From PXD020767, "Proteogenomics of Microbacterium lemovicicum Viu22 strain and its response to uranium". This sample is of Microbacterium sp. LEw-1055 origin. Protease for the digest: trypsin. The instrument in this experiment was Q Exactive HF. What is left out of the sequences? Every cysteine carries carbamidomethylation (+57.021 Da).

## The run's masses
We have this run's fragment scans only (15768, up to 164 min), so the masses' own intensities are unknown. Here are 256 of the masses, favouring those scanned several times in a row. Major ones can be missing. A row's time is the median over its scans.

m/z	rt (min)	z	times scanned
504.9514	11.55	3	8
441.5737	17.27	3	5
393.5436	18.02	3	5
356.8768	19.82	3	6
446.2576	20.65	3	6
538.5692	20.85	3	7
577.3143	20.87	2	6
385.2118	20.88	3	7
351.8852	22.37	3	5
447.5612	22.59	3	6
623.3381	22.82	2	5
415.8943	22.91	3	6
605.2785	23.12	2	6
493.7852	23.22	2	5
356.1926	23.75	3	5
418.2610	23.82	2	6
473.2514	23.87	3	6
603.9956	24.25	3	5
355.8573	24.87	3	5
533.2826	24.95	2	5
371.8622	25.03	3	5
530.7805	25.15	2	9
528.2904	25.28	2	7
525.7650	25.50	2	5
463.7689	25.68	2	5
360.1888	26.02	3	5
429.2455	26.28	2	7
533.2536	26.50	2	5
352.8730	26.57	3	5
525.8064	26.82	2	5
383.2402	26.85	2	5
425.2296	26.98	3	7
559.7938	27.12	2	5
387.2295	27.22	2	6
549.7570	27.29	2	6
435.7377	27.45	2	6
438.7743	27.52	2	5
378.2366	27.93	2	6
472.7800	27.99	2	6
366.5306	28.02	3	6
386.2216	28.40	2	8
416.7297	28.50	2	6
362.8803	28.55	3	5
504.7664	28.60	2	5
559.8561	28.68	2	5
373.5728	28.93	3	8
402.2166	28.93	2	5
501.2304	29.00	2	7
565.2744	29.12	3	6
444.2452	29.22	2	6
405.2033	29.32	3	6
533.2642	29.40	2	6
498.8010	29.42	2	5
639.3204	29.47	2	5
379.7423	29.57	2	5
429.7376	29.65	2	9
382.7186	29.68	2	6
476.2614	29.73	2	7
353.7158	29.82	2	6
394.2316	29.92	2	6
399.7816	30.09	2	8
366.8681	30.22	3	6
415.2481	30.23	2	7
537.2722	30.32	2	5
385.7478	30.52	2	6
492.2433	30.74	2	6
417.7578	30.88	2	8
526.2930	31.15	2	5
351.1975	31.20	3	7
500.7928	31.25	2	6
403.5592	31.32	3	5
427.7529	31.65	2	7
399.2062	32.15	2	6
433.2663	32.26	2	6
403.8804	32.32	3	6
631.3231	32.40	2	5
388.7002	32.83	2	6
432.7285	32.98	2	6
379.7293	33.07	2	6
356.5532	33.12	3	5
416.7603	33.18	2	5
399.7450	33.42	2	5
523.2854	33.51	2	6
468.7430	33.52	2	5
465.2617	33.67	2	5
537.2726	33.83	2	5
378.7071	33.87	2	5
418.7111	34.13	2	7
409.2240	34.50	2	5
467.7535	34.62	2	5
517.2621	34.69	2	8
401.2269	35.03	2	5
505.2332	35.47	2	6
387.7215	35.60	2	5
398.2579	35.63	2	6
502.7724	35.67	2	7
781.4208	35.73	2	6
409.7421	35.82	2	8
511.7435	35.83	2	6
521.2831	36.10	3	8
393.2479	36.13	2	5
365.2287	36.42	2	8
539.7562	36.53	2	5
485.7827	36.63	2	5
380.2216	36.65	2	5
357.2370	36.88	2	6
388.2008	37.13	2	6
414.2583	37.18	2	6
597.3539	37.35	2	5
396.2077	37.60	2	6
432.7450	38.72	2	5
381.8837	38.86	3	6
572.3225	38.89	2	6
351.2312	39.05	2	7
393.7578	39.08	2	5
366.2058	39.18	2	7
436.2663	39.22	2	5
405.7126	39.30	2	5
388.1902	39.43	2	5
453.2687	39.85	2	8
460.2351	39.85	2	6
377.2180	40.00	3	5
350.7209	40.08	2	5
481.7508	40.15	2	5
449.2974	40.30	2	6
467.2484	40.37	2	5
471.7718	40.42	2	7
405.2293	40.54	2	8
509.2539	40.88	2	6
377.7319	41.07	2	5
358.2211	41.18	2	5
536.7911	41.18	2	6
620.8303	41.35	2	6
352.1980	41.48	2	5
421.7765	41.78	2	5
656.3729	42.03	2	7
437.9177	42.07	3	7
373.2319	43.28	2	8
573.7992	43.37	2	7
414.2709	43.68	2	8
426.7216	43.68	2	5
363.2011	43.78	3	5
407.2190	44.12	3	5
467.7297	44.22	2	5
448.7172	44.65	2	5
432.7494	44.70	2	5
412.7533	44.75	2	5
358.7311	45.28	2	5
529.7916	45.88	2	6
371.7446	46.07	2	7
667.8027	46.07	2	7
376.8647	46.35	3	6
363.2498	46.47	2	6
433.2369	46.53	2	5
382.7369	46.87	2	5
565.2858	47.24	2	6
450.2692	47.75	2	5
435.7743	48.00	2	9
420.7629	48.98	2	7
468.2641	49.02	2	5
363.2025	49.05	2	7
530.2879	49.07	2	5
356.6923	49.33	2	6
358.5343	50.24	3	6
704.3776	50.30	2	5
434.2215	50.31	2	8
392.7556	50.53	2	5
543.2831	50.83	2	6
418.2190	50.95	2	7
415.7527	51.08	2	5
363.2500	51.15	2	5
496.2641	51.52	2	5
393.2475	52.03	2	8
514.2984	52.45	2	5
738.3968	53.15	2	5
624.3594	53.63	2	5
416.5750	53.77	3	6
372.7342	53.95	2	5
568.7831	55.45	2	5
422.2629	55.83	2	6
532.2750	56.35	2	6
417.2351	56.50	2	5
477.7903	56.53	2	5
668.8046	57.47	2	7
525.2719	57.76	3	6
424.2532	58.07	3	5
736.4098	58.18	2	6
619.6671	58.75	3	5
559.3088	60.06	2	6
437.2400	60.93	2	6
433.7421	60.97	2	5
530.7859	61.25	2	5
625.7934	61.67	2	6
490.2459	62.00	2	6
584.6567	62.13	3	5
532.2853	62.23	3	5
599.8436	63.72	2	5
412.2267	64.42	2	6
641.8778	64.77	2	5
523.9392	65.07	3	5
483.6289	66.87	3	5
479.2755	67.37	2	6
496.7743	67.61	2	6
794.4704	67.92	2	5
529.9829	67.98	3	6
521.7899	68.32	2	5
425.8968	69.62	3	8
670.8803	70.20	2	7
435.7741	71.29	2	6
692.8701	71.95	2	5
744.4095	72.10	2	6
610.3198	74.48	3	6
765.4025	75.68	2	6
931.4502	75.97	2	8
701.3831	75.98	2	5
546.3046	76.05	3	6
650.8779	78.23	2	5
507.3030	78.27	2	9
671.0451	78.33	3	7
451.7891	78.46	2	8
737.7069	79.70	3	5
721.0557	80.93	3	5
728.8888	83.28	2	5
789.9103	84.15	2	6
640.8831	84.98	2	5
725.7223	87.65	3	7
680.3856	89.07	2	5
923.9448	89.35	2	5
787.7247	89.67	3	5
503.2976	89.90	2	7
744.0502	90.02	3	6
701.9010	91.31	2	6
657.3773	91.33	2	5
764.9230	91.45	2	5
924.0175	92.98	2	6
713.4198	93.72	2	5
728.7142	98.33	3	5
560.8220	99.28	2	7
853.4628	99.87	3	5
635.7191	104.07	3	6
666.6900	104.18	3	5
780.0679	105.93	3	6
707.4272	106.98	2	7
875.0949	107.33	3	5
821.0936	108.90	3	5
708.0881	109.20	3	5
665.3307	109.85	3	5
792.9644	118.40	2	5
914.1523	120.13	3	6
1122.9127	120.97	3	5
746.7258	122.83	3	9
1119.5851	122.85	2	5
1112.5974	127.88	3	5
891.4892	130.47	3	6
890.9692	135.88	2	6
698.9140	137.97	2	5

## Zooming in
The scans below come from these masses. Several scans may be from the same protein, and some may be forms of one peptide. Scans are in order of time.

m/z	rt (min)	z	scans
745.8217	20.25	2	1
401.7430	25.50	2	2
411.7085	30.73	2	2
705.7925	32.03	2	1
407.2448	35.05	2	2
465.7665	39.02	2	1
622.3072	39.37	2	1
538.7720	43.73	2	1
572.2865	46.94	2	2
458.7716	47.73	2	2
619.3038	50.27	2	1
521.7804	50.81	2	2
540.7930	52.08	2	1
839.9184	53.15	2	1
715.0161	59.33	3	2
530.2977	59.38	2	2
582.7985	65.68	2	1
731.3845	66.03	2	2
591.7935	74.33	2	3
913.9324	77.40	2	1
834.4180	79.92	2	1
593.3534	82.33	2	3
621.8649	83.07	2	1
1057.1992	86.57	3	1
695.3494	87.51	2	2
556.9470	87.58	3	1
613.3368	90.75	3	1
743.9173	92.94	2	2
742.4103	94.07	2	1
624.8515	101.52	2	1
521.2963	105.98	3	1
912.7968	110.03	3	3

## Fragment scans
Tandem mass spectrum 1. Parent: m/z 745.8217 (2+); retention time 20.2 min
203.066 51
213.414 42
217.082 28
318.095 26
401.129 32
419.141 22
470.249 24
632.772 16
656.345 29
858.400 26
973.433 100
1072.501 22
ID: SDDTVDSDSVTHGR (prob. 0.99)
What each peak is: y9 973.433 | b2 203.066 | b4-H2O 401.129 | y6 656.345 | internal DT 217.082 | y8 858.400 | b3 318.095 | y4 470.249 | b4 419.141 | y10 1072.501

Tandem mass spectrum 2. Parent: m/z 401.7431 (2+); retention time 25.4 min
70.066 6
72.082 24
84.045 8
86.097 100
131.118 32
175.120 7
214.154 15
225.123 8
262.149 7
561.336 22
ID: LQTVVSR (prob. 0.95)
Protein: Amidohydrolase (DC432_12860, A0A2T7W7Q4, Microbacterium testaceum)
What each peak is: immonium L/I 86.097 | immonium V 72.082 | y5 561.336 | a2 214.154 | b2-NH3 225.123 | immonium Q-NH3 84.045 | y1 175.120 | y2 262.149

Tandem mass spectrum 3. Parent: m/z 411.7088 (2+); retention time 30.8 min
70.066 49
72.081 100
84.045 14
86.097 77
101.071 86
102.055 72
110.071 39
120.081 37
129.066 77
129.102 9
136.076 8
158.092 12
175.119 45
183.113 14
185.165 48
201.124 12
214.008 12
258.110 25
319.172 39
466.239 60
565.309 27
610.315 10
ID: GAEVFGSR (prob. 0.99)
Protein: Aminopeptidase N (pepN, A0AAJ6ARN3, Microbacterium maritypicum)
What each peak is: immonium V 72.081 | a2 101.071 | b2 129.066 | immonium E 102.055 | y4 466.239 | y1 175.119 | y3 319.172 | immonium F 120.081 | y5 565.309 | b3 258.110 | immonium E-H2O 84.045 | y1-NH3 158.092

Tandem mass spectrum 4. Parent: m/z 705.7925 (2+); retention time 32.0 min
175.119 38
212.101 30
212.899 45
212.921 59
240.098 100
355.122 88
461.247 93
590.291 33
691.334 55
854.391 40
ID: (-17.03)-QQDSDYTEGSAAR (prob. 0.99)
What each peak is: b2 240.098 | y5 461.247 | b3 355.122 | y7 691.334 | y8 854.391 | y1 175.119 | y6 590.291 | a2 212.101

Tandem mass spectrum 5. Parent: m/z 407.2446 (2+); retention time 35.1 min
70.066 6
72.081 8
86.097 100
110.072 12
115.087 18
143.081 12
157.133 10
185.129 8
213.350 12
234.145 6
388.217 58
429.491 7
ID: AALAVPGSK (prob. 0.90)
What each peak is: immonium L/I 86.097 | y4 388.217 | a2 115.087 | b2 143.081 | internal AL-CO 157.133 | immonium V 72.081 | internal AL 185.129 | y2 234.145 | immonium P 70.066

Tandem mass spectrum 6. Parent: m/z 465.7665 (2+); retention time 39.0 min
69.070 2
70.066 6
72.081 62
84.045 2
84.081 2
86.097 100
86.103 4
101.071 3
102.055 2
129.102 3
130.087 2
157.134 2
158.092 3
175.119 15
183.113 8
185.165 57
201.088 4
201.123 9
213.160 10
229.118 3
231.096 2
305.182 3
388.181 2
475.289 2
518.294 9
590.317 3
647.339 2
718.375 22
ID: VIAEITER (prob. 0.98)
What each peak is: immonium L/I 86.097 | immonium V 72.081 | a2 185.165 | y6 718.375 | y1 175.119 | b2 213.160 | y4 518.294 | internal AE 201.088 | y1-NH3 158.092 | y3-NH3 388.181 | internal TE 231.096 | immonium E 102.055 | immonium E-H2O 84.045 | y5 647.339

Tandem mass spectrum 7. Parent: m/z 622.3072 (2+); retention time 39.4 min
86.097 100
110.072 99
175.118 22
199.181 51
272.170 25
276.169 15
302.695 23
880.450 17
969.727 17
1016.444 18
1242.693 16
ID: HPELSFQETR (prob. 0.90)
Protein: Amidohydrolase (DC432_12860, A0A2T7W7Q4, Microbacterium testaceum)
What each peak is: immonium L/I 86.097 | immonium H 110.072 | y1 175.118 | y7 880.450 | y2 276.169

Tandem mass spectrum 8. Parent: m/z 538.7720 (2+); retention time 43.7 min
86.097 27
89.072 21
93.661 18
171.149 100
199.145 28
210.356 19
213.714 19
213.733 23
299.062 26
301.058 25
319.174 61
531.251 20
ID: VVEFAPDGSR (prob. 0.90)
What each peak is: a2 171.149 | y3 319.174 | b2 199.145 | y5 531.251

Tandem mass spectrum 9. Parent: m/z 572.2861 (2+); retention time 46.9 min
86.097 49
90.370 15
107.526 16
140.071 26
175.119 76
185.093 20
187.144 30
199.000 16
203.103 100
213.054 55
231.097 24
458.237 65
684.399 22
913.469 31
ID: TEGGDLLPADR (prob. 0.90)
What each peak is: a2 203.103 | y1 175.119 | y4 458.237 | immonium L/I 86.097 | y9 913.469 | b2 231.097 | y6 684.399

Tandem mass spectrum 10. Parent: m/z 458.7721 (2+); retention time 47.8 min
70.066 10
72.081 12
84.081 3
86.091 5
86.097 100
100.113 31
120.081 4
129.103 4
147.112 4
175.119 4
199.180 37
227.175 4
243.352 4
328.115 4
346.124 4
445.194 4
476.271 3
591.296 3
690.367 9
ID: LLVDETVK (prob. 0.99)
What each peak is: immonium L/I 86.097 | a2 199.180 | immonium V 72.081 | y6 690.367 | internal DET 346.124 | b2 227.175 | y1-H2O 129.103 | y1 147.112 | internal VDET 445.194 | internal DET-H2O 328.115 | y5 591.296 | y4 476.271 | immonium K-NH3 84.081

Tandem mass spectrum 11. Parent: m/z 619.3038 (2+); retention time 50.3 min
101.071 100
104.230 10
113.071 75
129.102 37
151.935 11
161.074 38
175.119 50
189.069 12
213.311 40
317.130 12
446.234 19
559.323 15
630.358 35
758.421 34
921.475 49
ID: GMQYQALAAER (prob. 0.99)
What each peak is: immonium Q 101.071 | y1 175.119 | y8 921.475 | a2 161.074 | y6 630.358 | y7 758.421 | y4 446.234 | y5 559.323 | b3 317.130 | b2 189.069

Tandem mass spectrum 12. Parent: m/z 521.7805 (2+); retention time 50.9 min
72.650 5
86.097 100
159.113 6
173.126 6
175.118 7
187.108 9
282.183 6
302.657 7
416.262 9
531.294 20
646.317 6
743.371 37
ID: VSLPDDVAAR (prob. 0.99)
Protein: dCTP deaminase, dUMP-forming (dcd, A0A4Y3QMX4, Microbacterium testaceum)
What each peak is: immonium L/I 86.097 | y7 743.371 | y5 531.294 | b2 187.108 | y4 416.262 | y1 175.118 | y6 646.317 | b3-H2O 282.183 | a2 159.113

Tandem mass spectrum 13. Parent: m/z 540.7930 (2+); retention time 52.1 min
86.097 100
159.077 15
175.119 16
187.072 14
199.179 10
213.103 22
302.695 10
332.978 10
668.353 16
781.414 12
ID: DALLENLHR (prob. 0.90)
Protein: Chromosome partitioning protein ParB (RSA3_06705, A0A147F991, Microbacterium testaceum)
What each peak is: immonium L/I 86.097 | y5 668.353 | y1 175.119 | a2 159.077 | b2 187.072

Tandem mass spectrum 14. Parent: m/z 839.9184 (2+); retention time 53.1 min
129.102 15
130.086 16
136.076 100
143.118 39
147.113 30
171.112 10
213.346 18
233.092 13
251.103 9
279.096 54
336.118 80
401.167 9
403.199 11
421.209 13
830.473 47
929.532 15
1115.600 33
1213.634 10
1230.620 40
ID: YDGIDGEVPRTESLK (prob. 0.99)
What each peak is: immonium Y 136.076 | b3 336.118 | b2 279.096 | y7 830.473 | y11 1230.620 | internal GI-CO 143.118 | y10 1115.600 | y1 147.113 | y1-NH3 130.086 | y1-H2O 129.102 | y8 929.532 | internal GI 171.112 | a2 251.103 | internal DGID 401.167

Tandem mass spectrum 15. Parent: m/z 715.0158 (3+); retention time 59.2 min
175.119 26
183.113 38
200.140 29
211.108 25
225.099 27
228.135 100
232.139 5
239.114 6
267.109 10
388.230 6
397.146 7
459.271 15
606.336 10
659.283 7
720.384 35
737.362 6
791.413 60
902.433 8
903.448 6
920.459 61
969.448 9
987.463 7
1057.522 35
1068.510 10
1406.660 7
ID: LNLSHGDYSVHEANFANVR (prob. 0.99)
What each peak is: b2 228.135 | y8 920.459 | y7 791.413 | y6 720.384 | y9 1057.522 | a2 200.140 | internal SH 225.099 | y1 175.119 | b2-NH3 211.108 | y4 459.271 | internal HE 267.109 | y5 606.336 | b10-H2O 1068.510 | b9-H2O 969.448 | y8-H2O 902.433 | y12 1406.660 | internal SHGD 397.146 | b9 987.463 | internal HE-CO 239.114 | b7 737.362 | y8-NH3 903.448 | y3 388.230

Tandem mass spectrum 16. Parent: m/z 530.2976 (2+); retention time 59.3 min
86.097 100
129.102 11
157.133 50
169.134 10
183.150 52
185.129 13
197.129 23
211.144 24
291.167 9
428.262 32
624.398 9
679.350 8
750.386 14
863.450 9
ID: VPLASGMLSGK (prob. 0.90)
What each peak is: immonium L/I 86.097 | internal PL-CO 183.150 | internal LA-CO 157.133 | internal PL 211.144 | b2 197.129 | y8 750.386 | internal LA 185.129 | y1-H2O 129.102 | a2 169.134 | y3 291.167 | y9 863.450 | y7 679.350

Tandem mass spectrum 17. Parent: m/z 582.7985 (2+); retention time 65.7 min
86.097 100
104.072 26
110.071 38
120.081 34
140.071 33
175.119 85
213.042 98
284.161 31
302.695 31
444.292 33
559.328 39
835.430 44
ID: ETVEFDAVVR (prob. 0.90)
What each peak is: y1 175.119 | y7 835.430 | y5 559.328 | immonium F 120.081 | y4 444.292

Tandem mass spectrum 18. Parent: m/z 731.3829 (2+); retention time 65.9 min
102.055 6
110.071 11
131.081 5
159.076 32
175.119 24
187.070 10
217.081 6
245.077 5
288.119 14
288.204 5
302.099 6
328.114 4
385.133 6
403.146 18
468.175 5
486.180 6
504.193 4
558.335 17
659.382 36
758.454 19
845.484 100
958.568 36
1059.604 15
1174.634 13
ID: TGEDTISVTGNVLR (prob. 0.99)
What each peak is: y8 845.484 | y6 659.382 | y9 958.568 | b2 159.076 | y1 175.119 | y7 758.454 | b4 403.146 | y5 558.335 | y10 1059.604 | b3 288.119 | y11 1174.634 | internal GE 187.070 | b4-H2O 385.133 | immonium E 102.055 | b5-H2O 486.180 | internal DT 217.081 | internal GED 302.099 | a2 131.081 | y2 288.204 | internal ED 245.077 | b5 504.193

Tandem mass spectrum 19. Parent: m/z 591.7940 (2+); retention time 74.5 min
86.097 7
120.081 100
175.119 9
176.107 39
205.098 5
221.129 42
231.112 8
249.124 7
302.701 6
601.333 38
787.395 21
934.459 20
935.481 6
ID: FTFGEPLSER (prob. 0.90)
What each peak is: immonium F 120.081 | a2 221.129 | y5 601.333 | y7 787.395 | y8 934.459 | y1 175.119 | b2-H2O 231.112 | immonium L/I 86.097 | b2 249.124 | internal FG 205.098

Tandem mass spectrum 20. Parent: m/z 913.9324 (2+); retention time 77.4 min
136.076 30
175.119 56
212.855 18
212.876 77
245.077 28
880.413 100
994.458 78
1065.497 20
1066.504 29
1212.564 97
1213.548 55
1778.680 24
ID: GTVDEIFANPSQEYTR (prob. 0.90)
What each peak is: y7 880.413 | y10 1212.564 | y8 994.458 | y1 175.119 | immonium Y 136.076 | internal DE 245.077 | y9 1065.497

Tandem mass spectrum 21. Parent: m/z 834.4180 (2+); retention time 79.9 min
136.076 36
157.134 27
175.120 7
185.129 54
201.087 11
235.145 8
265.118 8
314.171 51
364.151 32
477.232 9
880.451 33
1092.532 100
ID: IAEYVPDQSFTLER (prob. 0.90)
What each peak is: y9 1092.532 | b2 185.129 | b3 314.171 | immonium Y 136.076 | y7 880.451 | internal AEY 364.151 | a2 157.134 | internal AE 201.087 | b4 477.232 | y1 175.120

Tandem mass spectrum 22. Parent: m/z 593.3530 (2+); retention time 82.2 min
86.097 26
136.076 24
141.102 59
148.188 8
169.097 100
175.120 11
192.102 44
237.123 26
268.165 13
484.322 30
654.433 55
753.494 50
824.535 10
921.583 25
ID: YTPAVGLPVLR (prob. 0.99)
What each peak is: internal PA 169.097 | internal PA-CO 141.102 | y6 654.433 | y7 753.494 | y4 484.322 | immonium L/I 86.097 | a2 237.123 | y9 921.583 | immonium Y 136.076 | internal PAV 268.165 | y1 175.120 | y8 824.535

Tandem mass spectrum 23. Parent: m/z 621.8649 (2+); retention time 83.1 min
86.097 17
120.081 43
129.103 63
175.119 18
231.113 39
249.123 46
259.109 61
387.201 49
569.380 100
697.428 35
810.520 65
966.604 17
ID: EFGVLQPVVVR (prob. 0.99)
Protein: Chromosome partitioning protein ParB (RSA3_06705, A0A147F991, Microbacterium testaceum)
What each peak is: y5 569.380 | y7 810.520 | b2-H2O 259.109 | a2 249.123 | immonium F 120.081 | y6 697.428 | y1 175.119 | immonium L/I 86.097 | y9 966.604

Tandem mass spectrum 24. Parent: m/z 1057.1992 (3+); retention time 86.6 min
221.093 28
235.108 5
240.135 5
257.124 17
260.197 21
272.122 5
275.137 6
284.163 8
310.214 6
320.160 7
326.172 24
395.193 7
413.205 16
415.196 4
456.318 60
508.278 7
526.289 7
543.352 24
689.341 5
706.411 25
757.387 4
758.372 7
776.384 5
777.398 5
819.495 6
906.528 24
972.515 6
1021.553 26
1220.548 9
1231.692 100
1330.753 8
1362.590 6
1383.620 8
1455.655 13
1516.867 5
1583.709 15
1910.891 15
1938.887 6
ID: GYVSATQNRNEYAEAGQVPIDSIYSPVLK (prob. 0.99)
What each peak is: y11 1231.692 | y4 456.318 | b2 221.093 | y9 1021.553 | y6 706.411 | internal PID 326.172 | y5 543.352 | y8 906.528 | y2 260.197 | internal AGQ 257.124 | internal PIDS 413.205 | b14 1583.709 | a18 1910.891 | b11 1220.548 | y12 1330.753 | b12 1383.620 | b3 320.160 | internal PIDSI 526.289 | y7 819.495 | internal VPI 310.214 | b18 1938.887 | internal AEA 272.122 | internal YA 235.108 | internal ATQN 415.196

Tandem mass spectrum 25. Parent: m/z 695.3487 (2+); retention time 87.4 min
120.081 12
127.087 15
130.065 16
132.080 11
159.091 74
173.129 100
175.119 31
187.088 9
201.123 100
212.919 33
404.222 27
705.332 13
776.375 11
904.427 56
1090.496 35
ID: SLVWGAAWDQTR (prob. 0.99)
Protein: Aminopeptidase N (pepN, A0AAJ6ARN3, Microbacterium maritypicum)
What each peak is: b2 201.123 | a2 173.129 | immonium W 159.091 | y8 904.427 | y9 1090.496 | y1 175.119 | y3 404.222 | y5 705.332 | y6 776.375

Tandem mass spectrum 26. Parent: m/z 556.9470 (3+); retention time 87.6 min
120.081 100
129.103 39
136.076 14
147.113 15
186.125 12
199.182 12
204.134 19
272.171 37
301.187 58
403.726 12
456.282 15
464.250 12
ID: DKVLPDFNEFYPGK (prob. 0.90)
What each peak is: immonium F 120.081 | y3 301.187 | y1-H2O 129.103 | y2 204.134 | b4 456.282 | y1 147.113 | immonium Y 136.076 | y4 464.250 | y2-H2O 186.125

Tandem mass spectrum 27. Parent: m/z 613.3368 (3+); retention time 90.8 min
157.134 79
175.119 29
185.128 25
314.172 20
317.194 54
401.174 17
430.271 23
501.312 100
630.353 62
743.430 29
ID: AIGGHIVGMSTALEAIAAR (prob. 0.90)
What each peak is: y5 501.312 | a2 157.134 | y6 630.353 | y3 317.194 | y1 175.119 | y7 743.430 | b2 185.128 | y4 430.271 | internal ALE 314.172

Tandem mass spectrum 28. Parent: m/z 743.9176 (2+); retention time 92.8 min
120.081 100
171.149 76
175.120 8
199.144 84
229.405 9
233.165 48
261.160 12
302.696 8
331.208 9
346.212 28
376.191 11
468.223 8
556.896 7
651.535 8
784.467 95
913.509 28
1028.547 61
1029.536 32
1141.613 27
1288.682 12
ID: VVFLDEPTAALGVR (prob. 0.99)
Protein: Sugar ABC transporter ATP-binding protein (RSA3_02225, A0A147FBU6, Microbacterium testaceum)
What each peak is: immonium F 120.081 | y8 784.467 | b2 199.144 | a2 171.149 | y10 1028.547 | internal FL-CO 233.165 | b3 346.212 | y9 913.509 | y11 1141.613 | internal FL 261.160 | y12 1288.682 | y3 331.208 | y1 175.120

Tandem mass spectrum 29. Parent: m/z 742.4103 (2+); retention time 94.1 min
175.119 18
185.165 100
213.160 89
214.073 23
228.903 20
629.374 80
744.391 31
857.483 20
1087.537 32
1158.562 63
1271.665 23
ID: VLIADDLDGAAAALR (prob. 0.99)
What each peak is: a2 185.165 | b2 213.160 | y7 629.374 | y12 1158.562 | y11 1087.537 | y8 744.391 | y13 1271.665 | y9 857.483 | y1 175.119

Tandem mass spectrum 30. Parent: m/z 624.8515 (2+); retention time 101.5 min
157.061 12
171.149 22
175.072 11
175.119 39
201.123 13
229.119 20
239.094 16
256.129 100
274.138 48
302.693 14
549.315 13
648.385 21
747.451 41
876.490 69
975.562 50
ID: SSVVEVVNLFR (prob. 0.99)
What each peak is: b3-H2O 256.129 | y7 876.490 | y8 975.562 | b3 274.138 | y6 747.451 | y1 175.119 | y5 648.385 | internal VE 229.119 | y4 549.315 | internal VE-CO 201.123 | b2-H2O 157.061 | b2 175.072

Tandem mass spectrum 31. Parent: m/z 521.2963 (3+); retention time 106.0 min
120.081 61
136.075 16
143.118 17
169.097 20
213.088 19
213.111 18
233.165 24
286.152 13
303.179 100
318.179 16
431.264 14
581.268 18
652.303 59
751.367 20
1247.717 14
ID: LFAVLPAVVAYDQR (prob. 0.90)
What each peak is: y2 303.179 | immonium F 120.081 | y5 652.303 | a2 233.165 | y6 751.367 | internal PA 169.097 | y4 581.268 | internal FAV 318.179 | immonium Y 136.075 | b4 431.264 | y2-NH3 286.152

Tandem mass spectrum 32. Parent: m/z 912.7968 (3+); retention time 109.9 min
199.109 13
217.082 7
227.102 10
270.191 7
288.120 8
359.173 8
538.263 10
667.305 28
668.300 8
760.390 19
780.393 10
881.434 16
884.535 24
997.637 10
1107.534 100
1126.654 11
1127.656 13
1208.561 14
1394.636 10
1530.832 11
ID: IRIPGLSFLESEGETPETIEAYER (prob. 0.90)
What each peak is: y9 1107.534 | y5 667.305 | b8 884.535 | y7 881.434 | y10 1208.561 | internal TP 199.109 | b10 iso1 1127.656 | b10 1126.654 | b9 997.637 | internal PE 227.102 | y4 538.263 | y6 780.393 | y12 1394.636 | internal GET 288.120 | b2 270.191 | internal ES 217.082

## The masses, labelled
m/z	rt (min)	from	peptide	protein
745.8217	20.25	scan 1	SDDTVDSDSVTHGR	-
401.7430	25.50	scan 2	LQTVVSR	Amidohydrolase (A0A2T7W7Q4)
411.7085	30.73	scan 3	GAEVFGSR	pepN
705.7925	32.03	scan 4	(-17.03)-QQDSDYTEGSAAR	-
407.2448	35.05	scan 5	AALAVPGSK	-
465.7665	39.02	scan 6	VIAEITER	-
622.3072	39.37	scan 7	HPELSFQETR	Amidohydrolase (A0A2T7W7Q4)
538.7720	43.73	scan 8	VVEFAPDGSR	-
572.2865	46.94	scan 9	TEGGDLLPADR	-
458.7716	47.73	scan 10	LLVDETVK	-
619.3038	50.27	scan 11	GMQYQALAAER	-
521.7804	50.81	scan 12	VSLPDDVAAR	dcd
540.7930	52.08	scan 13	DALLENLHR	Chromosome partitioning protein ParB (A0A147F991)
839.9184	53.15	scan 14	YDGIDGEVPRTESLK	-
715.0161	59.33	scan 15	LNLSHGDYSVHEANFANVR	-
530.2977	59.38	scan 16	VPLASGMLSGK	-
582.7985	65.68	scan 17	ETVEFDAVVR	-
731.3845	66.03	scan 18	TGEDTISVTGNVLR	-
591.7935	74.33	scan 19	FTFGEPLSER	-
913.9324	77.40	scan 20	GTVDEIFANPSQEYTR	-
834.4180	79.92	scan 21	IAEYVPDQSFTLER	-
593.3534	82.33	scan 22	YTPAVGLPVLR	-
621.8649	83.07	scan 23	EFGVLQPVVVR	Chromosome partitioning protein ParB (A0A147F991)
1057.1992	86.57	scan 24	GYVSATQNRNEYAEAGQVPIDSIYSPVLK	-
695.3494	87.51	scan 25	SLVWGAAWDQTR	pepN
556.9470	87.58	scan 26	DKVLPDFNEFYPGK	-
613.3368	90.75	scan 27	AIGGHIVGMSTALEAIAAR	-
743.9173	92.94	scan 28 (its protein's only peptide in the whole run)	VVFLDEPTAALGVR	Sugar ABC transporter ATP-binding protein (A0A147FBU6) (rests on one peptide)
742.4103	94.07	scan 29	VLIADDLDGAAAALR	-
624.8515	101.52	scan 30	SSVVEVVNLFR	-
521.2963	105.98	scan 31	LFAVLPAVVAYDQR	-
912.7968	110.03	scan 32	IRIPGLSFLESEGETPETIEAYER	-

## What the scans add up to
- Scans 2 and 7: 2 peptides of Amidohydrolase (DC432_12860, A0A2T7W7Q4, Microbacterium testaceum). These scans cover residues 15-24 and 217-223 of its 404 residues.
- Scans 3 and 25: 2 peptides of Aminopeptidase N (pepN, A0AAJ6ARN3, Microbacterium maritypicum). These scans cover residues 32-39 and 565-576 of its 850 residues.
- Scans 13 and 23: 2 peptides of Chromosome partitioning protein ParB (RSA3_06705, A0A147F991, Microbacterium testaceum). These scans cover residues 98-108 and 150-158 of its 326 residues.